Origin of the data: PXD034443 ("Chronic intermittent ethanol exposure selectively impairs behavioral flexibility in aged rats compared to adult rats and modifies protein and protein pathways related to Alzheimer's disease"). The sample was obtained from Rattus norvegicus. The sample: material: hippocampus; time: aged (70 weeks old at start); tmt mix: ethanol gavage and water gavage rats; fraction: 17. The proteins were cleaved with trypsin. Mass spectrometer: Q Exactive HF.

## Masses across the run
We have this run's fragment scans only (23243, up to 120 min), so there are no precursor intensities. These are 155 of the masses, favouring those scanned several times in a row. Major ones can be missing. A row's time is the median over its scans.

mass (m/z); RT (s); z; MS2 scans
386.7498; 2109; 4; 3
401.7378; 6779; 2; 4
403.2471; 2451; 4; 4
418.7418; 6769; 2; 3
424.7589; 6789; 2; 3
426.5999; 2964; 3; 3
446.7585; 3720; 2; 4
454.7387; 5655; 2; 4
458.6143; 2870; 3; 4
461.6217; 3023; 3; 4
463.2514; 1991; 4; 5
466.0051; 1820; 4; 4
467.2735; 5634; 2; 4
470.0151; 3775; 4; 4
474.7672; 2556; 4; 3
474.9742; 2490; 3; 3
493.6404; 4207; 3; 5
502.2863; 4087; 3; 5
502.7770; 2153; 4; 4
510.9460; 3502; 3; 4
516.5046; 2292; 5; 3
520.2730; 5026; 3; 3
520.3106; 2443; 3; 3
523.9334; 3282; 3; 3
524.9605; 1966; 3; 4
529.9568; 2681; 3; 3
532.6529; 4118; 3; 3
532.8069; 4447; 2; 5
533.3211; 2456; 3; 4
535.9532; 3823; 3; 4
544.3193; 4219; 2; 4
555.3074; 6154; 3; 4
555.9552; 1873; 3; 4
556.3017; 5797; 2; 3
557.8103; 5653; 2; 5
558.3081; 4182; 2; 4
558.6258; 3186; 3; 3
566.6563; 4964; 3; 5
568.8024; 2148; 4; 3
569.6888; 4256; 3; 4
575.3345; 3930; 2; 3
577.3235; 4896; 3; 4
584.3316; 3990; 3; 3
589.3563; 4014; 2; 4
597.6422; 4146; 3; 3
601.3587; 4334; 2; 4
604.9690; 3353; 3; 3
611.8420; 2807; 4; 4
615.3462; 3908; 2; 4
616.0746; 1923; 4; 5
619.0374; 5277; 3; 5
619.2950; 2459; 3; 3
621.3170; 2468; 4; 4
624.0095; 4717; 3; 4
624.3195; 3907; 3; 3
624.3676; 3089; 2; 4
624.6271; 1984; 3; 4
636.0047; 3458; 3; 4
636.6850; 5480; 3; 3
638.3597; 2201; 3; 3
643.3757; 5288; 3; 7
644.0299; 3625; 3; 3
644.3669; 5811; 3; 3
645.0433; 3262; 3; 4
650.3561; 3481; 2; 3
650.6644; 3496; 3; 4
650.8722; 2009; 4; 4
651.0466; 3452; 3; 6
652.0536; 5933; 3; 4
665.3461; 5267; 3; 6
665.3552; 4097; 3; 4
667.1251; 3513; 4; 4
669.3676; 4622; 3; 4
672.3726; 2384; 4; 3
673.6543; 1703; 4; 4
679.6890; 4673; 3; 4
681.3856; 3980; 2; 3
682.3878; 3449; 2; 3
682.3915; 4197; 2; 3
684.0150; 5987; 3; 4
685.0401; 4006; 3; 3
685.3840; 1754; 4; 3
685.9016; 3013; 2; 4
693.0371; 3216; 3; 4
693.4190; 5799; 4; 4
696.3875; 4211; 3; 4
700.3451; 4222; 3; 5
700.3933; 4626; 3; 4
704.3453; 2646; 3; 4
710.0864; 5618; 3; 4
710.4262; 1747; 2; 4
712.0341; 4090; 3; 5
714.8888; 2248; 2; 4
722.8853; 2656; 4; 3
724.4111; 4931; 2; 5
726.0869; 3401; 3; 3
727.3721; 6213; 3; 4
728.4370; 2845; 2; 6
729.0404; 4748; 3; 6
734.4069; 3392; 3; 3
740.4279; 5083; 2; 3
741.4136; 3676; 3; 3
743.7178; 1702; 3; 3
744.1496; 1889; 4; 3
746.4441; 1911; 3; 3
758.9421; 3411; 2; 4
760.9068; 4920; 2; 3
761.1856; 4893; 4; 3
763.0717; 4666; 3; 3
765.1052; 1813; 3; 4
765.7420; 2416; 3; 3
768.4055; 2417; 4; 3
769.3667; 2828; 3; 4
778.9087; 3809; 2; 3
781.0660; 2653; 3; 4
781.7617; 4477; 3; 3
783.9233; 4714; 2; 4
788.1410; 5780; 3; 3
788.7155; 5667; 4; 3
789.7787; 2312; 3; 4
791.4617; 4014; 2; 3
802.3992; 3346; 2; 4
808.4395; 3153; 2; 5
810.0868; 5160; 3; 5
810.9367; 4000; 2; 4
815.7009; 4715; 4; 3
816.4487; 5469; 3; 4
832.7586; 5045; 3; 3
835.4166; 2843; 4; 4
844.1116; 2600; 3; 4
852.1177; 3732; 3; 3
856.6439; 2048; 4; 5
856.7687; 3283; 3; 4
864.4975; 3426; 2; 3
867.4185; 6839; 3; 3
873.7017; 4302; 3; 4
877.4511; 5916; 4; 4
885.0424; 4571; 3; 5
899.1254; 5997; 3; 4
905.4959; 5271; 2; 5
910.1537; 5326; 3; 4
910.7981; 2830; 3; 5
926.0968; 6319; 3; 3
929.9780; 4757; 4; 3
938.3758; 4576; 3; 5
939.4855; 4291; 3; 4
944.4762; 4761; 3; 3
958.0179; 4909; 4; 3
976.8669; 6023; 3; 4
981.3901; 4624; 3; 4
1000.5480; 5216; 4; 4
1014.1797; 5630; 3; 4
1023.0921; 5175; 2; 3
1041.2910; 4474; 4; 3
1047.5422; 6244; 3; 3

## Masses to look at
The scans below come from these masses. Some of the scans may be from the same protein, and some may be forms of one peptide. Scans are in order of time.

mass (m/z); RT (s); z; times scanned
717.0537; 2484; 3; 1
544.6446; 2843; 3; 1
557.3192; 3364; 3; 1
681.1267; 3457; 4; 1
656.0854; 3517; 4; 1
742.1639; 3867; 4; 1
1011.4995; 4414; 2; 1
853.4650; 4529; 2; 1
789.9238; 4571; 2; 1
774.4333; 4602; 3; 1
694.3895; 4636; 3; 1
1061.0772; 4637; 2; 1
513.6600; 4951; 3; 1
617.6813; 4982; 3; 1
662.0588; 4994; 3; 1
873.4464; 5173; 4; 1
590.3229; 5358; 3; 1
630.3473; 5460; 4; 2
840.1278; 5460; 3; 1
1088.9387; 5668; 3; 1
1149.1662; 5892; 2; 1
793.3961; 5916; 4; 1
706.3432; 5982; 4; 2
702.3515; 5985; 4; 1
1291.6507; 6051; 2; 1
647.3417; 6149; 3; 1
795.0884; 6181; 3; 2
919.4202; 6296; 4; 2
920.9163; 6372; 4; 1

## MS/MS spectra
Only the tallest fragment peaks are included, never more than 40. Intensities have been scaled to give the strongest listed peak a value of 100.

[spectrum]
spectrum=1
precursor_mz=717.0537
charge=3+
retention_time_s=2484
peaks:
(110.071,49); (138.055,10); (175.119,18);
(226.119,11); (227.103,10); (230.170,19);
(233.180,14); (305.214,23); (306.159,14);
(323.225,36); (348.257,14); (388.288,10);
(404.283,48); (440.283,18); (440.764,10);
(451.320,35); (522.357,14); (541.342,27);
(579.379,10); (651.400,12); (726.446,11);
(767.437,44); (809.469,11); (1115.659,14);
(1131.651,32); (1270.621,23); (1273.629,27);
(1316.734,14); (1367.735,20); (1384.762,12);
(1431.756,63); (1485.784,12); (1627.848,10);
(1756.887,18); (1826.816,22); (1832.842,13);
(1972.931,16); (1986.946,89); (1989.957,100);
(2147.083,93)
Annotation:
- 451.320: y1 +K[TMTpro]
- 522.357: y2 +A
- 651.400: y3 +E
- 809.469: y5 +SA
- 404.283: b1 +[TMTpro]-V
- 541.342: b2 +H
- 767.437: b4 +PE
- 440.764: b5^2 +I
- 110.071: immonium H
- 305.214: whole tag
Peptide: [TMTpro]-VHPEIPESM[Oxidation]SAEAK[TMTpro] 99%
Protein: mitogen-activated protein kinase kinase kinase (Map3k5, A0A8I6AEL0)

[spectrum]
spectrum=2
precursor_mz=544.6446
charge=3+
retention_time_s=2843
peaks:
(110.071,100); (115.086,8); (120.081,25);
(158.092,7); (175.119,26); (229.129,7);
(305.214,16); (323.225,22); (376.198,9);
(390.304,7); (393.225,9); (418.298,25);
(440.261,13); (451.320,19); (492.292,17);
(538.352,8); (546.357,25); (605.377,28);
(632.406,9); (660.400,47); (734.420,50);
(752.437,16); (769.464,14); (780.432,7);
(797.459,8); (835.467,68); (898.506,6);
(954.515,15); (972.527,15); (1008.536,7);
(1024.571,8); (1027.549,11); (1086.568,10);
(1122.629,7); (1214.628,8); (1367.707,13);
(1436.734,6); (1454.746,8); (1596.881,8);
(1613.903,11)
Annotation:
- 175.119: y1 +R
- 393.225: y3 +FA
- 492.292: y4 +V
- 605.377: y5 +I
- 734.420: y6 +E
- 835.467: y7 +T
- 972.527: y8 +H
- 1086.568: y9 +N
- 1214.628: y10 +Q
- 418.298: b1 +[TMTpro]-L
- 546.357: b2 +Q
- 660.400: b3 +N
- 797.459: b4 +H
- 898.506: b5 +T
- 1027.549: b6 +E
- 158.092: y1-NH3
- 229.129: y2-NH3
- 376.198: y3-NH3
- 954.515: y8-H2O
- 780.432: b4-NH3
- 1122.629: b7-H2O
- 390.304: a1
- 632.406: a3
- 769.464: a4
- 110.071: immonium H
- 120.081: immonium F
- 305.214: whole tag
Peptide: [TMTpro]-LQNHTEIVFAR 99%
Protein: Sodium/potassium-transporting ATPase subunit alpha-3 (Atp1a3, P06687)

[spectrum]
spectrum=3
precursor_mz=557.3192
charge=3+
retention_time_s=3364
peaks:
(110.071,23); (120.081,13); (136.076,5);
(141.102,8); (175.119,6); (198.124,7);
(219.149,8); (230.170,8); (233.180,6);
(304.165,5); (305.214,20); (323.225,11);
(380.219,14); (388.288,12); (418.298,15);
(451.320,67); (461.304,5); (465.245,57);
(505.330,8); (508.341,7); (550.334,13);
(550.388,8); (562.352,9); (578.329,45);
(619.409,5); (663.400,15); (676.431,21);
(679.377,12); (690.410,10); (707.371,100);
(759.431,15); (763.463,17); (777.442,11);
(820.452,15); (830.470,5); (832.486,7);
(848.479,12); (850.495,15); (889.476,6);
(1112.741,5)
Annotation:
- 451.320: y1 +K[TMTpro]
- 550.388: y2 +V
- 619.409: y3 +S[Dehydrated]
- 676.431: y4 +G
- 763.463: y5 +S
- 850.495: y6 +S
- 465.245: b1 +[TMTpro]-C[Carbamidomethyl]
- 578.329: b2 +I
- 707.371: b3 +E
- 820.452: b4 +L
- 832.486: y6-H2O
- 889.476: b5-H2O
- 550.334: a2
- 679.377: a3
- 305.214: whole tag
Peptide: [TMTpro]-C[Carbamidomethyl]IELSSGS[Dehydrated]VK[TMTpro] 90%
Protein: Sodium/potassium-transporting ATPase subunit alpha-3 (Atp1a3, P06687)

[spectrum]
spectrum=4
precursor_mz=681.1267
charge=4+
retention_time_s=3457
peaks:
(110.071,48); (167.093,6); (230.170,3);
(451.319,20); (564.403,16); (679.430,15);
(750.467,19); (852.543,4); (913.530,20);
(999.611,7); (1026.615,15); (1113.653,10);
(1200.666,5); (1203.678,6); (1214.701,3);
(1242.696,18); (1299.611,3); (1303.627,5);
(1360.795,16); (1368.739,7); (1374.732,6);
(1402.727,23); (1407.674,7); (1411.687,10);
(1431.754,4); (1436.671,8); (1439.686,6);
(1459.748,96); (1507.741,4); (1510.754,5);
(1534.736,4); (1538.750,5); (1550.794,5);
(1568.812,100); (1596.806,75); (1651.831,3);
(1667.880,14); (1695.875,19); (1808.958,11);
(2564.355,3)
Annotation:
- 451.319: y1 +K[TMTpro]
- 564.403: y2 +I
- 679.430: y3 +D
- 750.467: y4 +A
- 913.530: y5 +Y
- 1026.615: y6 +L
- 852.543: b2 +[TMTpro]-DK[TMTpro]
- 999.611: b3 +F
- 1113.653: b4 +N
- 1242.696: b5 +E
- 1402.727: b6 +C[Carbamidomethyl]
- 1459.748: b7 +G
- 1596.806: b8 +H
- 1695.875: b9 +V
- 1808.958: b10 +L
- 1214.701: a5
- 1374.732: a6
- 1431.754: a7
- 1568.812: a8
- 1667.880: a9
- 110.071: immonium H
Peptide: [TMTpro]-DK[TMTpro]FNEC[Carbamidomethyl]GHVLYADIK[TMTpro] 99%
Protein: Heterogeneous nuclear ribonucleoprotein M (Hnrnpm, Q62826)

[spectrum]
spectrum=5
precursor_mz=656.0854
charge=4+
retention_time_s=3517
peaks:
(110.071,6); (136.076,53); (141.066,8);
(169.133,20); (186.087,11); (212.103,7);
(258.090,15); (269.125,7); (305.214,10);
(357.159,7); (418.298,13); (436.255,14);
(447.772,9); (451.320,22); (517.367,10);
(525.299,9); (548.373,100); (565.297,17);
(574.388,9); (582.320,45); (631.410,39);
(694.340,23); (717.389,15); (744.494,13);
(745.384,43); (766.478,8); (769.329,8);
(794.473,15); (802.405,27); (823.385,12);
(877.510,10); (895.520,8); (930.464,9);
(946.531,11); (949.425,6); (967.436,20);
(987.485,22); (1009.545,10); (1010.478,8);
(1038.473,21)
Annotation:
- 451.320: y1 +K[TMTpro]
- 548.373: y2 +P
- 744.494: y4 +PV
- 436.255: b1 +[TMTpro]-M
- 565.297: b2 +E
- 694.340: b3 +E
- 823.385: b4 +E
- 967.436: b6 +SG
- 1038.473: b7 +A
- 949.425: b6-H2O
- 1010.478: a7
- 357.159: int PC[Carbamidomethyl]V
- 305.214: whole tag
Peptide: [TMTpro]-MEEESGAPC[Carbamidomethyl]VPSGNGAPVPK[TMTpro] 90%
Protein: Heterogeneous nuclear ribonucleoprotein M (Hnrnpm, Q62826)

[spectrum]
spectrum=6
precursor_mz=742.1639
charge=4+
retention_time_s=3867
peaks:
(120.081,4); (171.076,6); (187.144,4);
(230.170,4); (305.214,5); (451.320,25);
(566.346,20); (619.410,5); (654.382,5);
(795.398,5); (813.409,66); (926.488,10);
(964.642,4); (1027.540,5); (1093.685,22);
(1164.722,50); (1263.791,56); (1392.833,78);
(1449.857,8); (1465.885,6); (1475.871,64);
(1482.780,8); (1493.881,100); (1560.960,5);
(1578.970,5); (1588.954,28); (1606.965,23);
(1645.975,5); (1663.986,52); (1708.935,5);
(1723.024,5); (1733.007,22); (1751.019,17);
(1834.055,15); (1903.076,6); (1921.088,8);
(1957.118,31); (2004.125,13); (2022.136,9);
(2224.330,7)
Annotation:
- 451.320: y1 +K[TMTpro]
- 566.346: y2 +D
- 813.409: y4 +C[Carbamidomethyl]S
- 926.488: y5 +I
- 1027.540: y6 +T
- 964.642: b3 +[TMTpro]-K[TMTpro]NL
- 1093.685: b4 +E
- 1164.722: b5 +A
- 1263.791: b6 +V
- 1392.833: b7 +E
- 1493.881: b8 +T
- 1606.965: b9 +L
- 1663.986: b10 +G
- 1751.019: b11 +S
- 795.398: y4-H2O
- 1475.871: b8-H2O
- 1588.954: b9-H2O
- 1645.975: b10-H2O
- 1733.007: b11-H2O
- 1834.055: b12-H2O
- 1921.088: b13-H2O
- 2022.136: b14-H2O
- 1465.885: a8
- 1578.970: a9
- 1723.024: a11
- 305.214: whole tag
Peptide: [TMTpro]-K[TMTpro]NLEAVETLGSTSTIC[Carbamidomethyl]SDK[TMTpro] 99%
Protein: Sodium/potassium-transporting ATPase subunit alpha-3 (Atp1a3, P06687) (or a close relative)

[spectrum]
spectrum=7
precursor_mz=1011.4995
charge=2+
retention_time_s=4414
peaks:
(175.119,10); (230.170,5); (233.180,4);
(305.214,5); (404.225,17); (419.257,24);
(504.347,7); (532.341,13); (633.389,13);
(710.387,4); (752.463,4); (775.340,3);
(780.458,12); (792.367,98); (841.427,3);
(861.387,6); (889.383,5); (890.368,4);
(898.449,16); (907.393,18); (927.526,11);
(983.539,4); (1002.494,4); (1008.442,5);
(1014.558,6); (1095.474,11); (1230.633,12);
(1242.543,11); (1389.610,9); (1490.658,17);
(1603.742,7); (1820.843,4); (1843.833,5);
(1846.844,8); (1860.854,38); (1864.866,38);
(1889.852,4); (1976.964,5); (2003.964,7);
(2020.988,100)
Annotation:
- 175.119: y1 +R
- 404.225: y4 +GTA
- 792.367: y7 +C[Carbamidomethyl]VE
- 907.393: y8 +N[Deamidated]
- 1008.442: y9 +T
- 1095.474: y10 +S
- 1242.543: y11 +F
- 1389.610: y12 +F
- 1490.658: y13 +T
- 1603.742: y14 +I
- 419.257: b1 +[TMTpro]-N
- 532.341: b2 +I
- 633.389: b3 +T
- 780.458: b4 +F
- 927.526: b5 +F
- 1014.558: b6 +S
- 1230.633: b8 +TN[Deamidated]
- 775.340: y7-NH3
- 889.383: y8-H2O
- 890.368: y8-NH3
- 504.347: a2
- 752.463: a4
- 1002.494: prec-H2O^2
- 305.214: whole tag
Peptide: [TMTpro]-NITFFSTN[Deamidated]C[Carbamidomethyl]VEGTAR 99%
Protein: Sodium/potassium-transporting ATPase subunit alpha-3 (Atp1a3, P06687)

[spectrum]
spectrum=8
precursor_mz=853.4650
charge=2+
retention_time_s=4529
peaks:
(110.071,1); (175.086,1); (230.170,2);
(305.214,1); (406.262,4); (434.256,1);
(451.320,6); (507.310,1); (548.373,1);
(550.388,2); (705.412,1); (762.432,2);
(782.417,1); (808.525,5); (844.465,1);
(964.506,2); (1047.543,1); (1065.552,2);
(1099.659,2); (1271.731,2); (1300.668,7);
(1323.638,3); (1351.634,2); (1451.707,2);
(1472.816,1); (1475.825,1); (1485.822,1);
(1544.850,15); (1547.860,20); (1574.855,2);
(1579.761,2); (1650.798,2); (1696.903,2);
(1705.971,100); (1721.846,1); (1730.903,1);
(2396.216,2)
Annotation:
- 1300.668: y13
- 406.262: b1 +[TMTpro]-T
- 844.465: prec-H2O^2
- 305.214: whole tag
Peptide: [TMTpro]-TPAGQLEAALGMSR 60%
Protein: Exopolyphosphatase PRUNE1 (Prune1, Q6AYG3), if the peptide is right

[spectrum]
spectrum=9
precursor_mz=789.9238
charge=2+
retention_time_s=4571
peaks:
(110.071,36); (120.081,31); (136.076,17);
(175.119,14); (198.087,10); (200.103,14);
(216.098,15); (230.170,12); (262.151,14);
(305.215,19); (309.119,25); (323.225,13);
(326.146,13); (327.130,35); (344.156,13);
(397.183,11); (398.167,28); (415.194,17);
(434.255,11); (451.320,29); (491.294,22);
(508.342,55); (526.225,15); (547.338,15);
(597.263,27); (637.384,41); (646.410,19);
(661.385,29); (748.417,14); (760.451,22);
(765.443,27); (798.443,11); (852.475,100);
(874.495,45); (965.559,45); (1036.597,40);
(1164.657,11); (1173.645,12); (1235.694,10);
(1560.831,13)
Annotation: no ion series assigned
Peptide: unknown

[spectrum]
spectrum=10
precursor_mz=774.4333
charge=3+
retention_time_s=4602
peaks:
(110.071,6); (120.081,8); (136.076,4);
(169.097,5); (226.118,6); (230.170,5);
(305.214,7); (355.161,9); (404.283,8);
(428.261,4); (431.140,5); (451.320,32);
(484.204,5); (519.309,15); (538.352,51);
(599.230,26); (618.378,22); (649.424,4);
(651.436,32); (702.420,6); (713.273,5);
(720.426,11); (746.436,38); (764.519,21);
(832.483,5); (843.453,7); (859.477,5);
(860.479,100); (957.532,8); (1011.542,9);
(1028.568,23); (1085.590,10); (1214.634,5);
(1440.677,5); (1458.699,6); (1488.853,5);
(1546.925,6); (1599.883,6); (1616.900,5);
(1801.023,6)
Annotation:
- 451.320: y1 +K[TMTpro]
- 538.352: y2 +S
- 651.436: y3 +L
- 764.519: y4 +L
- 404.283: b1 +[TMTpro]-V
- 519.309: b2 +D
- 618.378: b3 +V
- 746.436: b4 +Q
- 860.479: b5 +N
- 957.532: b6 +P
- 1028.568: b7 +A
- 1085.590: b8 +G
- 1214.634: b9 +E
- 1458.699: b11 +ED
- 843.453: b5-NH3
- 1011.542: b7-NH3
- 832.483: a5
- 169.097: int PA
- 226.118: int PAG
- 355.161: int PAGE
- 431.140: int GEED
- 484.204: int PAGEE
- 599.230: int PAGEED
- 305.214: whole tag
Peptide: [TMTpro]-VDVQNPAGEEDVLLSK[TMTpro] 99%
Protein: ubiquitinyl hydrolase 1 (Usp32, A0ABK0LXJ2)

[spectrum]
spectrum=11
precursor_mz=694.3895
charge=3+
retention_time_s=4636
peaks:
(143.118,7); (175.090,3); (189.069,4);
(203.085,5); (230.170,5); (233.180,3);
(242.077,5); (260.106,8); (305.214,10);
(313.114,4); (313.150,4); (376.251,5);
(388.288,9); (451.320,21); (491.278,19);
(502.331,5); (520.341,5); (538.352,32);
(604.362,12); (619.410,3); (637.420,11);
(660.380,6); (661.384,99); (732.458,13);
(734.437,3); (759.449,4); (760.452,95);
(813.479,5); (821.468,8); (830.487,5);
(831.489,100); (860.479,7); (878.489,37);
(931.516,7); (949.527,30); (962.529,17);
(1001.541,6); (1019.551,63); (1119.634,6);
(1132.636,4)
Annotation:
- 451.320: y1 +K[TMTpro]
- 538.352: y2 +S
- 637.420: y3 +V
- 734.437: y4 +D[Dehydrated]
- 821.468: y5 +S
- 878.489: y6 +G
- 949.527: y7 +A
- 1119.634: y9 +GI
- 376.251: b1 +[TMTpro]-A
- 491.278: b2 +D
- 604.362: b3 +I
- 661.384: b4 +G
- 760.452: b5 +V
- 831.489: b6 +A
- 962.529: b7 +M
- 1019.551: b8 +G
- 1132.636: b9 +I
- 520.341: y2-H2O
- 619.410: y3-H2O
- 860.479: y6-H2O
- 931.516: y7-H2O
- 813.479: b6-H2O
- 1001.541: b8-H2O
- 732.458: a5
- 175.090: int AM-CO
- 189.069: int MG
- 203.085: int AM
- 242.077: int GSD[Dehydrated]
- 260.106: int AMG
- 313.114: int AGSD[Dehydrated]
- 305.214: whole tag
Peptide: [TMTpro]-ADIGVAMGIAGSD[Dehydrated]VSK[TMTpro] 65%; or [TMTpro]-ADIGVAMGIAGS[Dehydrated]DVSK[TMTpro] 20%
The fragments leave the site open.
Protein: Sodium/potassium-transporting ATPase subunit alpha-3 (Atp1a3, P06687)

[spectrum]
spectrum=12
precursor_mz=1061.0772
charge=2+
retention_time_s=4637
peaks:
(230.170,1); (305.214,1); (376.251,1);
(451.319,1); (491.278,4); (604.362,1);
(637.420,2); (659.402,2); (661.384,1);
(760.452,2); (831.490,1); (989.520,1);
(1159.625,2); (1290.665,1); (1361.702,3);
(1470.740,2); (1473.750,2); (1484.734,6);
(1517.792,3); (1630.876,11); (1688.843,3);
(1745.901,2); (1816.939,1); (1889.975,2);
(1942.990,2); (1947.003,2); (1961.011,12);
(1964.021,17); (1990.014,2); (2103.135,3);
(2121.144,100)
Annotation:
- 451.319: y1 +K[TMTpro]
- 637.420: y3 +VS
- 989.520: y7
- 1159.625: y9 +GI
- 1290.665: y10 +M
- 1361.702: y11 +A
- 1517.792: y13 +GV
- 1630.876: y14 +I
- 1745.901: y15 +D
- 376.251: b1 +[TMTpro]-A
- 491.278: b2 +D
- 604.362: b3 +I
- 661.384: b4 +G
- 760.452: b5 +V
- 831.490: b6 +A
- 1484.734: b13
- 2121.144: prec
- 305.214: whole tag
Peptide: [TMTpro]-ADIGVAMGIAGSDVSK[TMTpro] plus a sodium ion in place of a proton (+21.982 Da), site not determined 90%
Protein: Sodium/potassium-transporting ATPase subunit alpha-3 (Atp1a3, P06687)

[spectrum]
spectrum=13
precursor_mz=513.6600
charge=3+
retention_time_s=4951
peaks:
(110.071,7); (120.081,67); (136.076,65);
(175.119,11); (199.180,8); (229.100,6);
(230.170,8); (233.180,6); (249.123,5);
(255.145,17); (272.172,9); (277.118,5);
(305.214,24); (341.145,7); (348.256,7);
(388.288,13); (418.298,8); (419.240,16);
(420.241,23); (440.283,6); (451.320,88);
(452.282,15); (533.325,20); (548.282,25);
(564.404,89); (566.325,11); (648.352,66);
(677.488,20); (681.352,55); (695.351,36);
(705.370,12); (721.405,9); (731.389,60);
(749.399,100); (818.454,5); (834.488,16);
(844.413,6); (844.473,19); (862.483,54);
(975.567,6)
Annotation:
- 451.320: y1 +K[TMTpro]
- 564.404: y2 +L
- 677.488: y3 +I
- 420.241: b1 +[TMTpro]-D
- 533.325: b2 +I
- 648.352: b3 +D
- 749.399: b4 +T
- 862.483: b5 +L
- 975.567: b6 +I
- 731.389: b4-H2O
- 844.473: b5-H2O
- 721.405: a4
- 834.488: a5
- 305.214: whole tag
Peptide: [TMTpro]-DIDTLILK[TMTpro] 99%
Protein: Transmembrane protein 178A (Tmem178a, Q68FV0)

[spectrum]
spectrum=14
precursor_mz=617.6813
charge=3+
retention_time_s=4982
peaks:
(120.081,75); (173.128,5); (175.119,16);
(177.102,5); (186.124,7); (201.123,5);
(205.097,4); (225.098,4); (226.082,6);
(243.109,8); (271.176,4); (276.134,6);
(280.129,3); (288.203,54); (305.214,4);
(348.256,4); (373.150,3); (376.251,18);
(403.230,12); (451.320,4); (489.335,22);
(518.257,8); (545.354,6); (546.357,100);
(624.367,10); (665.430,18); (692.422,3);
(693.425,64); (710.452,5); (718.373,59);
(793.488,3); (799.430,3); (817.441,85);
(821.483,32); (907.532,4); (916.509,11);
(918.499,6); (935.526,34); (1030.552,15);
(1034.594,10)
Annotation:
- 175.119: y1 +R
- 288.203: y2 +L
- 403.230: y3 +D
- 518.257: y4 +D
- 718.373: y6 +TV
- 817.441: y7 +V
- 916.509: y8 +V
- 1030.552: y9 +N
- 376.251: b1 +[TMTpro]-A
- 489.335: b2 +L
- 546.357: b3 +G
- 693.425: b4 +F
- 821.483: b5 +Q
- 935.526: b6 +N
- 1034.594: b7 +V
- 271.176: y2-NH3
- 799.430: y7-H2O
- 918.499: b6-NH3
- 348.256: a1
- 665.430: a4
- 793.488: a5
- 907.532: a6
- 173.128: int VT-CO
- 177.102: int GF-CO
- 201.123: int VT
- 205.097: int GF
- 243.109: int QN
- 276.134: int FQ
- 120.081: immonium F
- 305.214: whole tag
Peptide: [TMTpro]-ALGFQNVVTVDDLR 99%
Protein: Haloacid dehalogenase like hydrolase domain containing 5 (Hdhd5, D3ZQB6)

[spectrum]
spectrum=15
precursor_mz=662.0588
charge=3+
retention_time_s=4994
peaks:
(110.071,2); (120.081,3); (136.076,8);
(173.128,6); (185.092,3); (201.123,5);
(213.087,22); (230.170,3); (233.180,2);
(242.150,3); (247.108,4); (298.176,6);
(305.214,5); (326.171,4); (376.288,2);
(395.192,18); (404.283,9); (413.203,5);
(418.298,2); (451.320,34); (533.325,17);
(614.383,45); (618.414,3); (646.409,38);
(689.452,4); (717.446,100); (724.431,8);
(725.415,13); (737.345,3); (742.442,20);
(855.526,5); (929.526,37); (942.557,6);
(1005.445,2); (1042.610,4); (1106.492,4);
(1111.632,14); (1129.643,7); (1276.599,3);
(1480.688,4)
Annotation:
- 451.320: y1 +K[TMTpro]
- 614.383: y2 +Y
- 742.442: y3 +Q
- 855.526: y4 +L
- 942.557: y5 +S
- 404.283: b1 +[TMTpro]-V
- 533.325: b2 +E
- 646.409: b3 +L
- 717.446: b4 +A
- 929.526: b6 +PD
- 1042.610: b7 +I
- 1129.643: b8 +S
- 724.431: y3-H2O
- 725.415: y3-NH3
- 1111.632: b8-H2O
- 376.288: a1
- 618.414: a3
- 689.452: a4
- 173.128: int IS-CO
- 185.092: int PD-CO
- 201.123: int IS
- 213.087: int PD
- 242.150: int LQ
- 326.171: int PDI
- 413.203: int PDIS
- 136.076: immonium Y
- 305.214: whole tag
Peptide: [TMTpro]-VELAPDISLQYK[TMTpro] 99%
Protein: Synaptotagmin-like protein 5 (Sytl5, Q812E4)

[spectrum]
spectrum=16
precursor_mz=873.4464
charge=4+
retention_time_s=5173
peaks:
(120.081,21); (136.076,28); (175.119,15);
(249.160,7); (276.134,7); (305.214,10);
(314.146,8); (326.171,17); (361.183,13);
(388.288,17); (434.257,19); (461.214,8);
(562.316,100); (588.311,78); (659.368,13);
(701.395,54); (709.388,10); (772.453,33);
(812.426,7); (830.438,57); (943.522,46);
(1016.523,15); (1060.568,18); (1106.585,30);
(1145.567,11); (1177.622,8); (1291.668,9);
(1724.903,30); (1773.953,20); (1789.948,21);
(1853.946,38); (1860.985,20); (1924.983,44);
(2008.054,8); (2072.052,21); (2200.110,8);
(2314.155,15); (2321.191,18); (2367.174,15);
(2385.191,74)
Annotation:
- 175.119: y1 +R
- 361.183: y3 +GE
- 588.311: y6 +GGL
- 701.395: y7 +L
- 830.438: y8 +E
- 943.522: y9 +L
- 1106.585: y10 +Y
- 1177.622: y11 +A
- 1291.668: y12 +N
- 434.257: b1 +[TMTpro]-E
- 562.316: b2 +Q
- 659.368: b3 +P
- 772.453: b4 +L
- 1016.523: b6 +DE
- 1145.567: b7 +E
- 1724.903: b9 +M[Oxidation]K[TMTpro]
- 1853.946: b10 +E
- 1924.983: b11 +A
- 2072.052: b12 +F
- 2200.110: b13 +Q
- 2314.155: b14 +N
- 2385.191: b15 +A
- 812.426: y8-H2O
- 1789.948: b10-CH4SO
- 1860.985: b11-CH4SO
- 2008.054: b12-CH4SO
- 2321.191: b15-CH4SO
- 2367.174: b15-H2O
- 276.134: int FQ
- 314.146: int QNA
- 326.171: int PLD
- 461.214: int AFQN
- 709.388: int EM[Oxidation]K[TMTpro]
- 120.081: immonium F
- 136.076: immonium Y
- 305.214: whole tag
Peptide: [TMTpro]-EQPLDEEM[Oxidation]K[TMTpro]EAFQNAYLELGGLGER 99%
Protein: Sodium/potassium-transporting ATPase subunit alpha-3 (Atp1a3, P06687)

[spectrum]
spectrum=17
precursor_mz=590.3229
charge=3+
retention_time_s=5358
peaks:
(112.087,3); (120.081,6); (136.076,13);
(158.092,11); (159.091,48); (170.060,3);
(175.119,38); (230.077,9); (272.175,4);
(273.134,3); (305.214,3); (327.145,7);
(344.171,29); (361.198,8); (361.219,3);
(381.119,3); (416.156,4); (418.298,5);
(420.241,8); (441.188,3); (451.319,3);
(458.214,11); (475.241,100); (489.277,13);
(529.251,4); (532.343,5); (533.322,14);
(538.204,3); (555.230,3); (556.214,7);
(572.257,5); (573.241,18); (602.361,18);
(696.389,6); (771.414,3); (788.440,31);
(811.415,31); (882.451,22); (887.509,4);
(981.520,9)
Annotation:
- 175.119: y1 +R
- 361.219: y3 +VS
- 489.277: y4 +Q
- 602.361: y5 +I
- 788.440: y6 +W
- 887.509: y7 +V
- 420.241: b1 +[TMTpro]-D
- 533.322: b2 +L
- 696.389: b3 +Y
- 811.415: b4 +D
- 882.451: b5 +A
- 981.520: b6 +V
- 158.092: y1-NH3
- 771.414: y6-NH3
- 112.087: immonium R-NH3
- 136.076: immonium Y
- 159.091: immonium W
- 305.214: whole tag
Peptide: [TMTpro]-DLYDAVWIQVSR 99%
Protein: ubiquitinyl hydrolase 1 (Usp32, A0ABK0LXJ2)

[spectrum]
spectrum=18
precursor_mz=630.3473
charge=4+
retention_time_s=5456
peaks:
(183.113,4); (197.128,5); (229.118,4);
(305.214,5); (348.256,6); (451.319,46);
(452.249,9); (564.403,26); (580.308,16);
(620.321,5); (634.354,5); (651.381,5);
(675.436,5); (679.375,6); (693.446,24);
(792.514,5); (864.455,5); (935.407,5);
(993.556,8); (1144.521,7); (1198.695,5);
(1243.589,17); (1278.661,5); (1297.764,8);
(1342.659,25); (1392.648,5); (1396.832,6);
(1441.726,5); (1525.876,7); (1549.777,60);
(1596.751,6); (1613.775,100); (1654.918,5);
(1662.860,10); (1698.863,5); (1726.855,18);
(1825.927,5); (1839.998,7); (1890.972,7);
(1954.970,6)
Annotation:
- 451.319: y1 +K[TMTpro]
- 564.403: y2 +I
- 693.446: y3 +E
- 792.514: y4 +V
- 1525.876: y11
- 1654.918: y12 +E
- 1839.998: y14 +NA
- 452.249: b1 +[TMTpro]-M[Oxidation]
- 580.308: b2 +Q
- 679.375: b3 +V
- 864.455: b5 +NA
- 1144.521: b7 +EE[Cation:Na]
- 1243.589: b8 +V
- 1342.659: b9 +V
- 1441.726: b10 +V
- 1613.775: b12 +GD
- 1726.855: b13 +L
- 1825.927: b14 +V
- 1954.970: b15 +E
- 675.436: y3-H2O
- 1278.661: b9-CH4SO
- 1549.777: b12-CH4SO
- 1596.751: b12-NH3
- 1662.860: b13-CH4SO
- 1890.972: b15-CH4SO
- 651.381: a3
- 1698.863: a13
- 229.118: int DL
- 305.214: whole tag
Peptide: [TMTpro]-M[Oxidation]QVNAEEVVVGDLVEIK[TMTpro], carrying a sodium ion in place of a proton (+21.982 Da) at an undetermined site 90%
Protein: Sodium/potassium-transporting ATPase subunit alpha-3 (Atp1a3, P06687)

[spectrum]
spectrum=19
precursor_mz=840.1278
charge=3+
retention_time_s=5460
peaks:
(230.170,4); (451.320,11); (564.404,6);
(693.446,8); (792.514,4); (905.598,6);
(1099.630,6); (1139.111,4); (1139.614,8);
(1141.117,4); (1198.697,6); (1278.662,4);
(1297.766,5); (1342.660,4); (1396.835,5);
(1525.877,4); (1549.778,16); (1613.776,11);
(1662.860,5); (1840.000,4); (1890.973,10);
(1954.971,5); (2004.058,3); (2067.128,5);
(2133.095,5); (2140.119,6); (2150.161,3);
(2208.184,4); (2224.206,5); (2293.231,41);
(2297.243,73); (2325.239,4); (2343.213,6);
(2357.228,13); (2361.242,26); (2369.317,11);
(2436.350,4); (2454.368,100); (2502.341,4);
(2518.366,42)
The same neutral mass and time as scan 18, whose b9, b12, b15, y2, y3, y4, y11 and y14 are here too. So this is probably the same peptide, though this scan can't settle it alone.
Annotation: no ion series assigned
Peptide: unidentified

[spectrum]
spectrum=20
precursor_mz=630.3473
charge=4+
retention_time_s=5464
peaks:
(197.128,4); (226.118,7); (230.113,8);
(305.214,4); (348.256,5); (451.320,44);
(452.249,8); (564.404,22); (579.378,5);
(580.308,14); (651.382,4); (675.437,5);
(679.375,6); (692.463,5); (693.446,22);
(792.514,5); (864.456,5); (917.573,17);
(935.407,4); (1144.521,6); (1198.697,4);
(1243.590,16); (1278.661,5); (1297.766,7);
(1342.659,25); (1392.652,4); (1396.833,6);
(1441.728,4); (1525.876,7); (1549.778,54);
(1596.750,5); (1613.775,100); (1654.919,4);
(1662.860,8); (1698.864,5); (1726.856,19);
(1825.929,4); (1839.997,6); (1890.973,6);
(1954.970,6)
The same precursor as scan 18 and at about the same time. A modification may sit on another residue here, which would move the fragments between the two sites. Recurring here: scan 18's b14, b15, y1, y2, y3, y4, y12 and y14.
Annotation:
- 451.320: y1 +K[TMTpro]
- 564.404: y2 +I
- 693.446: y3 +E
- 792.514: y4 +V
- 1654.919: y12
- 1839.997: y14 +NA
- 452.249: b1 +[TMTpro]-M[Oxidation]
- 580.308: b2 +Q
- 679.375: b3 +V
- 864.456: b5 +NA
- 1144.521: b7 +E[Cation:Na]E
- 1243.590: b8 +V
- 1342.659: b9 +V
- 1441.728: b10 +V
- 1613.775: b12 +GD
- 1726.856: b13 +L
- 1825.929: b14 +V
- 1954.970: b15 +E
- 675.437: y3-H2O
- 1278.661: b9-CH4SO
- 1549.778: b12-CH4SO
- 1596.750: b12-NH3
- 1662.860: b13-CH4SO
- 1890.973: b15-CH4SO
- 651.382: a3
- 1698.864: a13
- 305.214: whole tag
Peptide: [TMTpro]-M[Oxidation]QVNAEEVVVGDLVEIK[TMTpro] and a sodium ion in place of a proton (+21.982 Da), position not fixed by the fragments 90%
Protein: Sodium/potassium-transporting ATPase subunit alpha-3 (Atp1a3, P06687)

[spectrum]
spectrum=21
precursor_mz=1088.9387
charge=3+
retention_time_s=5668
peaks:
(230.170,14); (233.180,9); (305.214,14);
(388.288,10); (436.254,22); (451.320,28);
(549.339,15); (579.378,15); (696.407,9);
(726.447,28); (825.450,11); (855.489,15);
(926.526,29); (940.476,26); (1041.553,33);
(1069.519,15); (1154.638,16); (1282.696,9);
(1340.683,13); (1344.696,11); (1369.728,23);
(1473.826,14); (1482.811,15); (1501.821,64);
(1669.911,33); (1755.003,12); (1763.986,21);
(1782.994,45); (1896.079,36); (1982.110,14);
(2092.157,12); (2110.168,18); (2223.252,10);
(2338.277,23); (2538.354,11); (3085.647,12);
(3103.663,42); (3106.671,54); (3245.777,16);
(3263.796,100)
Annotation:
- 451.320: y1 +K[TMTpro]
- 579.378: y2 +Q
- 726.447: y3 +F
- 855.489: y4 +E
- 926.526: y5 +A
- 1041.553: y6 +D
- 1154.638: y7 +I
- 1282.696: y8 +Q
- 1369.728: y9 +S
- 1482.811: y10 +L
- 1763.986: y13 +PAL
- 436.254: b1 +[TMTpro]-M
- 549.339: b2 +I
- 696.407: b3 +F
- 825.450: b4 +E
- 940.476: b5 +D
- 1069.519: b6 +E
- 1501.821: b7 +K[TMTpro]
- 1669.911: b9 +PA
- 1782.994: b10 +L
- 1896.079: b11 +L
- 1473.826: a7
- 1755.003: a10
- 305.214: whole tag
Peptide: [TMTpro]-MIFEDEK[TMTpro]PALLSQIDAEFQK[TMTpro] 99%
Protein: Cytoskeleton-associated protein 5 (Ckap5, A0A8I6ALB1)

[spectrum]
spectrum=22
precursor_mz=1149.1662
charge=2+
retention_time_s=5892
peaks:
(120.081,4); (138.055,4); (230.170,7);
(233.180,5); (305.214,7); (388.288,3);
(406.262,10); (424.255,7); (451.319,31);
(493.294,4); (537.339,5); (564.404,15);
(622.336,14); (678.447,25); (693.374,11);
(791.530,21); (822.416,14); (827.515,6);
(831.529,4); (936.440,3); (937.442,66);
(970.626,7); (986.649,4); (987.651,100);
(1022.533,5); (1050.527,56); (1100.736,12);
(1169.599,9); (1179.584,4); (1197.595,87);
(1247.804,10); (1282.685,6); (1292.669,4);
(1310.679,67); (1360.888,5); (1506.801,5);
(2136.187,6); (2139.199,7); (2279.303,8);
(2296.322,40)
Annotation:
- 451.319: y1 +K[TMTpro]
- 564.404: y2 +I
- 678.447: y3 +N
- 791.530: y4 +L
- 987.651: y6 +PV
- 1100.736: y7 +I
- 1247.804: y8 +F
- 1360.888: y9 +I
- 406.262: b1 +[TMTpro]-T
- 493.294: b2 +S
- 622.336: b3 +E
- 693.374: b4 +A
- 822.416: b5 +E
- 937.442: b6 +D
- 1050.527: b7 +I
- 1197.595: b8 +F
- 1310.679: b9 +I
- 1506.801: b11 +PV
- 970.626: y6-NH3
- 1179.584: b8-H2O
- 1292.669: b9-H2O
- 1022.533: a7
- 1169.599: a8
- 1282.685: a9
- 424.255: int PVLN
- 537.339: int PVLNI
- 120.081: immonium F
- 305.214: whole tag
Peptide: [TMTpro]-TSEAEDIFIPVLNIK[TMTpro] 99%
Protein: Exopolyphosphatase PRUNE1 (Prune1, Q6AYG3)

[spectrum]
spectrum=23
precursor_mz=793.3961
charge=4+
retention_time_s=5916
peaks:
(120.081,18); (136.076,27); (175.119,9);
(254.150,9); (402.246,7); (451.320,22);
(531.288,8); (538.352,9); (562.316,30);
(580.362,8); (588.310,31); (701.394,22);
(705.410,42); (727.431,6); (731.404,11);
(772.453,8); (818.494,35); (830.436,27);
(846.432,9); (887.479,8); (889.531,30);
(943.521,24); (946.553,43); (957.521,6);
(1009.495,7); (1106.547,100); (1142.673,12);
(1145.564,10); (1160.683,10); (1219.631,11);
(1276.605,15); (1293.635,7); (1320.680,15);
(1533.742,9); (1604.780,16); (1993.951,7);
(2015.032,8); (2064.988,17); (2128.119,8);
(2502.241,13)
Relative to scan 16, the neutral mass is about 320.20 Da lighter. The peaks in common include scan 16's y1, y6, y7, y8 and y9. Moved by the same mass: scan 16's b10 to 1533.742, b11 to 1604.780, b14 to 1993.951, b15 to 2064.988.
Annotation:
- 175.119: y1 +R
- 531.288: y5
- 588.310: y6 +G
- 701.394: y7 +L
- 830.436: y8 +E
- 943.521: y9 +L
- 1533.742: b10
- 1604.780: b11 +A
- 1993.951: b14 +FQN
- 2064.988: b15 +A
- 120.081: immonium F
- 136.076: immonium Y
Peptide: EQPLDEEMK[TMTpro]EAFQNAYLELGGLGER 90%
Protein: Sodium/potassium-transporting ATPase subunit alpha-3 (Atp1a3, P06687)

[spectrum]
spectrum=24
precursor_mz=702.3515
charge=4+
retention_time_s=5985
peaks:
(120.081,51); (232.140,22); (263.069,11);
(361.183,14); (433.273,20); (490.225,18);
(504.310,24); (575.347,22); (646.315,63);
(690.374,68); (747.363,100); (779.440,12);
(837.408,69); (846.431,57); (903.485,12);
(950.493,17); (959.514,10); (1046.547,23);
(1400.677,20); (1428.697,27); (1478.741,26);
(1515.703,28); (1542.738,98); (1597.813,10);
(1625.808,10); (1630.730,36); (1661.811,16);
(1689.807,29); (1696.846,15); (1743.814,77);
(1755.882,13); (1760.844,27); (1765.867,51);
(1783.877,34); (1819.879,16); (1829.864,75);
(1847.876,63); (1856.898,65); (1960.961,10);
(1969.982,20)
Annotation:
- 232.140: y2 +GR
- 361.183: y3 +E
- 490.225: y4 +E
- 646.315: y6 +GV
- 747.363: y7 +T
- 846.431: y8 +V
- 959.514: y9 +I
- 1046.547: y10 +S
- 1630.730: y15
- 1743.814: y16 +L
- 1856.898: y17 +L
- 1969.982: y18 +I
- 433.273: b1 +[TMTpro]-Q
- 504.310: b2 +A
- 575.347: b3 +A
- 690.374: b4 +D
- 837.408: b5 +M[Oxidation]
- 950.493: b6 +I
- 1428.697: b10
- 1542.738: b11 +N
- 1689.807: b12 +F
- 1760.844: b13 +A
- 1847.876: b14 +S
- 1960.961: b15 +I
- 1478.741: b11-CH4SO
- 1625.808: b12-CH4SO
- 1696.846: b13-CH4SO
- 1783.877: b14-CH4SO
- 1829.864: b14-H2O
- 1661.811: a12
- 1819.879: a14
- 263.069: int DM[Oxidation]
- 120.081: immonium F
Peptide: [TMTpro]-QAADM[Oxidation]ILLDDNFASIVTGVEEGR with a sodium ion in place of a proton (+21.982 Da) (unlocalised) 90%
Protein: Sodium/potassium-transporting ATPase subunit alpha-3 (Atp1a3, P06687) (or a close relative)

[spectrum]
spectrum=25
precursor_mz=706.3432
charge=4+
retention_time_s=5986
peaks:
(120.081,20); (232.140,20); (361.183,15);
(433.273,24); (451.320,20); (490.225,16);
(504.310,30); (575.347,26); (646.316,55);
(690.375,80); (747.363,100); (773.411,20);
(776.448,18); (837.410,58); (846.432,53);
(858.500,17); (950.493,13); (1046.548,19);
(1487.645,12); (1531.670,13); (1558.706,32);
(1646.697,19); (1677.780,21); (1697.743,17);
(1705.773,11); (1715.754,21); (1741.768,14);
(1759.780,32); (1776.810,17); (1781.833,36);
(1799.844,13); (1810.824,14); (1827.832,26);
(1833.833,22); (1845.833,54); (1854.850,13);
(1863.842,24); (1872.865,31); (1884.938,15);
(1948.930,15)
Against scan 24, the neutral mass is about 15.97 Da heavier. Recurring here: that scan's b6, y2, y3, y4, y6, y7, y8 and y10. Shifted by that mass: scan 24's b11 to 1558.706, b12 to 1705.773, b13 to 1776.810, b14 to 1863.842, y15 to 1646.697.
Annotation:
- 232.140: y2 +GR
- 361.183: y3 +E
- 490.225: y4 +E
- 646.316: y6 +GV
- 747.363: y7 +T
- 846.432: y8 +V
- 1046.548: y10 +SI
- 1646.697: y15
- 1759.780: y16 +L
- 1872.865: y17 +L
- 433.273: b1 +[TMTpro]-Q
- 504.310: b2 +A
- 575.347: b3 +A
- 690.375: b4 +D
- 837.410: b5 +M[Oxidation]
- 950.493: b6 +I
- 1558.706: b11
- 1705.773: b12 +F
- 1776.810: b13 +A
- 1863.842: b14 +S
- 1741.768: y16-H2O
- 1854.850: y17-H2O
- 773.411: b5-CH4SO
- 1799.844: b14-CH4SO
- 1845.833: b14-H2O
- 1677.780: a12
- 120.081: immonium F
Peptide: [TMTpro]-QAADM[Oxidation]ILLDDNFASIVTGVEEGR plus a calcium ion in place of two protons (+37.947 Da), site not determined 90%
Protein: Sodium/potassium-transporting ATPase subunit alpha-3 (Atp1a3, P06687) (or a close relative)

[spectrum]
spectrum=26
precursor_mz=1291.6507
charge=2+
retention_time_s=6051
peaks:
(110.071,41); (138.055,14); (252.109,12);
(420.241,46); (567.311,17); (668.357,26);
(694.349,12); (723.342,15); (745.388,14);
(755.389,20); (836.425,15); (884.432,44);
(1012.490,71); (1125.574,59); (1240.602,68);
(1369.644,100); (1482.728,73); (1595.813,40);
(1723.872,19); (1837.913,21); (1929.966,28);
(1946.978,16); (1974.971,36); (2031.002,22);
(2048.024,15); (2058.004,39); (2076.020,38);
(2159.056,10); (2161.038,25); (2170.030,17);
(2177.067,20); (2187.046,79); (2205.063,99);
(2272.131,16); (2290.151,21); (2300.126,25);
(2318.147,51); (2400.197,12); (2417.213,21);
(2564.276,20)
Annotation:
- 745.388: y6
- 420.241: b1 +[TMTpro]-D
- 567.311: b2 +F
- 668.357: b3 +T
- 755.389: b4 +S
- 884.432: b5 +E
- 1012.490: b6 +Q
- 1125.574: b7 +I
- 1240.602: b8 +D
- 1369.644: b9 +E
- 1482.728: b10 +I
- 1595.813: b11 +L
- 1723.872: b12 +Q
- 1837.913: b13 +N
- 1974.971: b14 +H
- 2076.020: b15 +T
- 2205.063: b16 +E
- 2318.147: b17 +I
- 2417.213: b18 +V
- 2058.004: b15-H2O
- 2187.046: b16-H2O
- 2300.126: b17-H2O
- 2400.197: b18-NH3
- 1946.978: a14
- 2048.024: a15
- 2177.067: a16
- 2290.151: a17
- 252.109: int NH
- 110.071: immonium H
Peptide: [TMTpro]-DFTSEQIDEILQNHTEIVF 99%
Protein: Sodium/potassium-transporting ATPase subunit alpha-3 (Atp1a3, P06687)

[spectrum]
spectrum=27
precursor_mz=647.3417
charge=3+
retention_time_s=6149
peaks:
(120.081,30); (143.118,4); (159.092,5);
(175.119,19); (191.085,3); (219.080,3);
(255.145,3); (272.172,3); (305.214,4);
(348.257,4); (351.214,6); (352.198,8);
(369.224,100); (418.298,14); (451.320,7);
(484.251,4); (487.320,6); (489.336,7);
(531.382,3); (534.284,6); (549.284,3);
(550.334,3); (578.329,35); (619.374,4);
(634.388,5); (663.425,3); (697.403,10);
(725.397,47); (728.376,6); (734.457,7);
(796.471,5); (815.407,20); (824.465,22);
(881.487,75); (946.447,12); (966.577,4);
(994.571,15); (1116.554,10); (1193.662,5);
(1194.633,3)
Annotation:
- 175.119: y1 +R
- 272.172: y2 +P
- 369.224: y3 +P
- 484.251: y4 +D
- 728.376: y6 +MI
- 815.407: y7 +S
- 946.447: y8 +M
- 1116.554: y10 +GL
- 418.298: b1 +[TMTpro]-L
- 578.329: b2 +C[Carbamidomethyl]
- 725.397: b3 +F
- 824.465: b4 +V
- 881.487: b5 +G
- 994.571: b6 +L
- 255.145: y2-NH3
- 351.214: y3-H2O
- 352.198: y3-NH3
- 1194.633: b8-H2O
- 550.334: a2
- 697.403: a3
- 796.471: a4
- 966.577: a6
- 191.085: int MS-CO
- 219.080: int MS
- 120.081: immonium F
- 305.214: whole tag
Peptide: [TMTpro]-LC[Carbamidomethyl]FVGLMSMIDPPR 99%
Protein: Sodium/potassium-transporting ATPase subunit alpha-3 (Atp1a3, P06687) (or a close relative)

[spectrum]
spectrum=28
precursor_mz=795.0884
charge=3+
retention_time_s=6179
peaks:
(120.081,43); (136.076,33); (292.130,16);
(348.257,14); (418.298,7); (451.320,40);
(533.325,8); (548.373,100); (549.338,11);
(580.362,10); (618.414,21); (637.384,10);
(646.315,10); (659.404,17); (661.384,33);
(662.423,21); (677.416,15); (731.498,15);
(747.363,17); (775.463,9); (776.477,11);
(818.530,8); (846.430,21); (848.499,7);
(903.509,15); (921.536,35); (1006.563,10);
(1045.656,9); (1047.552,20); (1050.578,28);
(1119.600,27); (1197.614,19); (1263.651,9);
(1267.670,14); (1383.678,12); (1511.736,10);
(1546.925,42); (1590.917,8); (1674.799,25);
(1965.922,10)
Relative to scan 24, this peptide measures about 423.13 Da lighter. Recurring here: scan 24's y6, y7 and y8. Moved by the same mass: that scan's b11 to 1119.600 (b7 here).
Annotation:
- 646.315: y6
- 747.363: y7 +T
- 846.430: y8 +V
- 549.338: b2 +[TMTpro]-MI
- 662.423: b3 +L
- 1119.600: b7
- 120.081: immonium F
Peptide: [TMTpro]-MILLDDNFASIVTGVEEGR 90%
Protein: Sodium/potassium-transporting ATPase subunit alpha-3 (Atp1a3, P06687) (or a close relative)

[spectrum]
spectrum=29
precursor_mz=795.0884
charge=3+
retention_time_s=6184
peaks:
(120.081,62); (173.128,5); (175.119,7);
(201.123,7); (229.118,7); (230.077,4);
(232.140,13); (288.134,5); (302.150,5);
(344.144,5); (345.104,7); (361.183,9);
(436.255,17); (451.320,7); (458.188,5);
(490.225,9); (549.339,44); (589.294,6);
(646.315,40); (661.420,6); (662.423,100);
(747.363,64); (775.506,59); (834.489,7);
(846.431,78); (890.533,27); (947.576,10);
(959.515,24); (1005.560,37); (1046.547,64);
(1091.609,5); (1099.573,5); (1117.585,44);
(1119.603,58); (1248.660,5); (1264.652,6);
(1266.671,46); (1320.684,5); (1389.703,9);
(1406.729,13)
Same precursor as scan 28 and at about the same time. Recurring here: scan 28's b2, b3, b7, y6, y7 and y8.
Annotation:
- 175.119: y1 +R
- 232.140: y2 +G
- 361.183: y3 +E
- 490.225: y4 +E
- 589.294: y5 +V
- 646.315: y6 +G
- 747.363: y7 +T
- 846.431: y8 +V
- 959.515: y9 +I
- 1046.547: y10 +S
- 1117.585: y11 +A
- 1264.652: y12 +F
- 436.255: b1 +[TMTpro]-M
- 549.339: b2 +I
- 662.423: b3 +L
- 775.506: b4 +L
- 890.533: b5 +D
- 1005.560: b6 +D
- 1119.603: b7 +N
- 1266.671: b8 +F
- 1099.573: y11-H2O
- 1248.660: b8-H2O
- 1320.684: b9-NH3
- 1406.729: b10-H2O
- 1091.609: a7
- 173.128: int SI-CO
- 201.123: int SI
- 229.118: int LD
- 230.077: int DN
- 344.144: int LDD
- 345.104: int DDN
- 458.188: int LDDN
- 120.081: immonium F
Peptide: [TMTpro]-MILLDDNFASIVTGVEEGR 99%
Protein: Sodium/potassium-transporting ATPase subunit alpha-3 (Atp1a3, P06687) (or a close relative)

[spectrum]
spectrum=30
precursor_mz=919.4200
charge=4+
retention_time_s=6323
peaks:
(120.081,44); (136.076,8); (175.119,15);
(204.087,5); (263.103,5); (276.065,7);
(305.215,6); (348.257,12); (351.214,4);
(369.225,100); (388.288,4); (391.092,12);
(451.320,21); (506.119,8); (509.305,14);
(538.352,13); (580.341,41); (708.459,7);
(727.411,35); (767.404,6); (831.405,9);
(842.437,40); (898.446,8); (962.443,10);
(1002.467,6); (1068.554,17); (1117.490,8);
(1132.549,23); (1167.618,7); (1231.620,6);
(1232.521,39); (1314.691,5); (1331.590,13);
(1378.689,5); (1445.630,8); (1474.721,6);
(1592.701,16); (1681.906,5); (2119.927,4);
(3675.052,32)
Annotation:
- 175.119: y1 +R
- 369.225: y3 +PP
- 831.405: y7
- 962.443: y8 +M
- 1132.549: y10 +GL
- 1231.620: y11 +V
- 1378.689: y12 +F
- 509.305: b2 +[TMTpro]-GF
- 580.341: b3 +A
- 727.411: b4 +F
- 842.437: b5 +D
- 1002.467: b6 +C[Carbamidomethyl]
- 1117.490: b7 +D
- 1232.521: b8 +D
- 1331.590: b9 +V
- 1445.630: b10 +N
- 1592.701: b11 +F
- 351.214: y3-H2O
- 767.404: y7-CH4SO
- 898.446: y8-CH4SO
- 1068.554: y10-CH4SO
- 1167.618: y11-CH4SO
- 1314.691: y12-CH4SO
- 1474.721: y13-CH4SO
- 2119.927: b16-NH3
- 263.103: int FD
- 276.065: int DC[Carbamidomethyl]
- 391.092: int DC[Carbamidomethyl]D
- 506.119: int DC[Carbamidomethyl]DD
- 120.081: immonium F
- 305.215: whole tag
Peptide: [TMTpro]-GFAFDC[Carbamidomethyl]DDVNFTTDNLC[Carbamidomethyl]FVGLMSM[Oxidation]IDPPR 95%
Protein: Sodium/potassium-transporting ATPase subunit alpha-3 (Atp1a3, P06687)

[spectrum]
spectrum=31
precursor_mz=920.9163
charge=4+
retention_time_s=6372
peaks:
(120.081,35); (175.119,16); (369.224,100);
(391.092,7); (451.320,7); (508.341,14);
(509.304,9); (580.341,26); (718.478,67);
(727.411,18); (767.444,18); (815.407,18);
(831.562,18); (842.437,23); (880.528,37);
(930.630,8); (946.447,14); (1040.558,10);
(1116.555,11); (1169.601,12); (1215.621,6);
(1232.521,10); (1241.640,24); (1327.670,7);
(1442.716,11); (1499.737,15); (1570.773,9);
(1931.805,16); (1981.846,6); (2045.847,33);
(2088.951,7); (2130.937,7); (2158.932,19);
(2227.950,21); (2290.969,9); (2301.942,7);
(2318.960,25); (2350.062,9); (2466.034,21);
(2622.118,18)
Against scan 30, the neutral mass is about 5.99 Da heavier. Recurring here: scan 30's b2, b3, b4, b5, b8, y1 and y3.
Annotation:
- 175.119: y1 +R
- 369.224: y3 +PP
- 815.407: y7
- 946.447: y8 +M
- 1116.555: y10 +GL
- 1215.621: y11 +V
- 2088.951: y18
- 2350.062: y20 +NF
- 509.304: b2 +[TMTpro]-GF
- 580.341: b3 +A
- 727.411: b4 +F
- 842.437: b5 +D
- 1232.521: b8 +C[Carbamidomethyl]DD
- 1931.805: b14
- 2045.847: b15 +N
- 2158.932: b16 +L
- 2318.960: b17 +C[Carbamidomethyl]
- 2466.034: b18 +F
- 2622.118: b20 +VG
- 2301.942: b17-NH3
- 2130.937: a16
- 2290.969: a17
- 391.092: int DC[Carbamidomethyl]D
- 120.081: immonium F
Peptide: [TMTpro]-GFAFDC[Carbamidomethyl]DDVNFTTDNLC[Carbamidomethyl]FVGLMSMIDPPR, carrying a sodium ion in place of a proton (+21.982 Da) at an undetermined site 90%
Protein: Sodium/potassium-transporting ATPase subunit alpha-3 (Atp1a3, P06687)

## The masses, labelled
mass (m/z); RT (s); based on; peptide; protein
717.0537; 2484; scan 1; [TMTpro]-VHPEIPESM[Oxidation]SAEAK[TMTpro]; Map3k5
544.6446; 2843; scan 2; [TMTpro]-LQNHTEIVFAR; Atp1a3
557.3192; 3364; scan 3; [TMTpro]-C[Carbamidomethyl]IELSSGS[Dehydrated]VK[TMTpro]; Atp1a3
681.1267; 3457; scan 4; [TMTpro]-DK[TMTpro]FNEC[Carbamidomethyl]GHVLYADIK[TMTpro]; Hnrnpm
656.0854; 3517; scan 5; [TMTpro]-MEEESGAPC[Carbamidomethyl]VPSGNGAPVPK[TMTpro]; Hnrnpm
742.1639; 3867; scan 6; [TMTpro]-K[TMTpro]NLEAVETLGSTSTIC[Carbamidomethyl]SDK[TMTpro]; Atp1a3 (or a close relative)
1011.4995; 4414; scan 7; [TMTpro]-NITFFSTN[Deamidated]C[Carbamidomethyl]VEGTAR; Atp1a3
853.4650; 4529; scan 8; [TMTpro]-TPAGQLEAALGMSR (uncertain); Prune1, if the peptide is right
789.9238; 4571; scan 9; unknown; -
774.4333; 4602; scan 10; [TMTpro]-VDVQNPAGEEDVLLSK[TMTpro]; Usp32
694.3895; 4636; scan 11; [TMTpro]-ADIGVAMGIAGSD[Dehydrated]VSK[TMTpro] (site uncertain); Atp1a3
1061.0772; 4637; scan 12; [TMTpro]-ADIGVAMGIAGSDVSK[TMTpro] plus a sodium ion in place of a proton (+21.982 Da), site not determined; Atp1a3
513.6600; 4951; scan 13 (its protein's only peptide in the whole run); [TMTpro]-DIDTLILK[TMTpro]; Tmem178a (rests on one peptide)
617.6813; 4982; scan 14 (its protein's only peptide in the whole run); [TMTpro]-ALGFQNVVTVDDLR; Hdhd5 (rests on one peptide)
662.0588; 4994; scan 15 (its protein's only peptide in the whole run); [TMTpro]-VELAPDISLQYK[TMTpro]; Sytl5 (rests on one peptide)
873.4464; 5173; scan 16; [TMTpro]-EQPLDEEM[Oxidation]K[TMTpro]EAFQNAYLELGGLGER; Atp1a3
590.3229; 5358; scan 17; [TMTpro]-DLYDAVWIQVSR; Usp32
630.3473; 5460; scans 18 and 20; [TMTpro]-M[Oxidation]QVNAEEVVVGDLVEIK[TMTpro] with a sodium ion in place of a proton (+21.982 Da) (unlocalised); Atp1a3
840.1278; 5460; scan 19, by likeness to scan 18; [TMTpro]-M[Oxidation]QVNAEEVVVGDLVEIK[TMTpro] plus a sodium ion in place of a proton (+21.982 Da), site not determined; Atp1a3
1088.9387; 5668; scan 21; [TMTpro]-MIFEDEK[TMTpro]PALLSQIDAEFQK[TMTpro]; Ckap5
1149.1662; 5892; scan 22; [TMTpro]-TSEAEDIFIPVLNIK[TMTpro]; Prune1
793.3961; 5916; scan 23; EQPLDEEMK[TMTpro]EAFQNAYLELGGLGER; Atp1a3
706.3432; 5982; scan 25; [TMTpro]-QAADM[Oxidation]ILLDDNFASIVTGVEEGR with a calcium ion in place of two protons (+37.947 Da); the site is not settled; Atp1a3 (or a close relative)
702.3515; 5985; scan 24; [TMTpro]-QAADM[Oxidation]ILLDDNFASIVTGVEEGR, carrying a sodium ion in place of a proton (+21.982 Da) at an undetermined site; Atp1a3 (or a close relative)
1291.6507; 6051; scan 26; [TMTpro]-DFTSEQIDEILQNHTEIVF; Atp1a3
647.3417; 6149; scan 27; [TMTpro]-LC[Carbamidomethyl]FVGLMSMIDPPR; Atp1a3 (or a close relative)
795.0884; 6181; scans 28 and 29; [TMTpro]-MILLDDNFASIVTGVEEGR; Atp1a3 (or a close relative)
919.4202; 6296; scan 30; [TMTpro]-GFAFDC[Carbamidomethyl]DDVNFTTDNLC[Carbamidomethyl]FVGLMSM[Oxidation]IDPPR; Atp1a3
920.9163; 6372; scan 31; [TMTpro]-GFAFDC[Carbamidomethyl]DDVNFTTDNLC[Carbamidomethyl]FVGLMSMIDPPR + a sodium ion in place of a proton (+21.982 Da) (site open); Atp1a3

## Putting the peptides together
- Scans 2, 3, 6, 7, 11, 12, 16, 18, 20, 23, 24, 25, 26, 27, 28, 29, 30 and 31: 12 peptides of Sodium/potassium-transporting ATPase subunit alpha-3 (Atp1a3, P06687). These scans cover residues 168-184, 231-245, 349-367, 449-458, 517-541, 558-586, 662-682 and 718-756 of its 1013 residues. 4 of the peptides could also come from a close relative.
- Scans 4 and 5: 2 peptides of Heterogeneous nuclear ribonucleoprotein M (Hnrnpm, Q62826). These scans cover residues 18-37 and 631-645 of its 690 residues.
- Scans 10 and 17: 2 peptides of ubiquitinyl hydrolase 1 (Usp32, A0ABK0LXJ2). These scans cover residues 1188-1199 and 1416-1431 of its 1675 residues.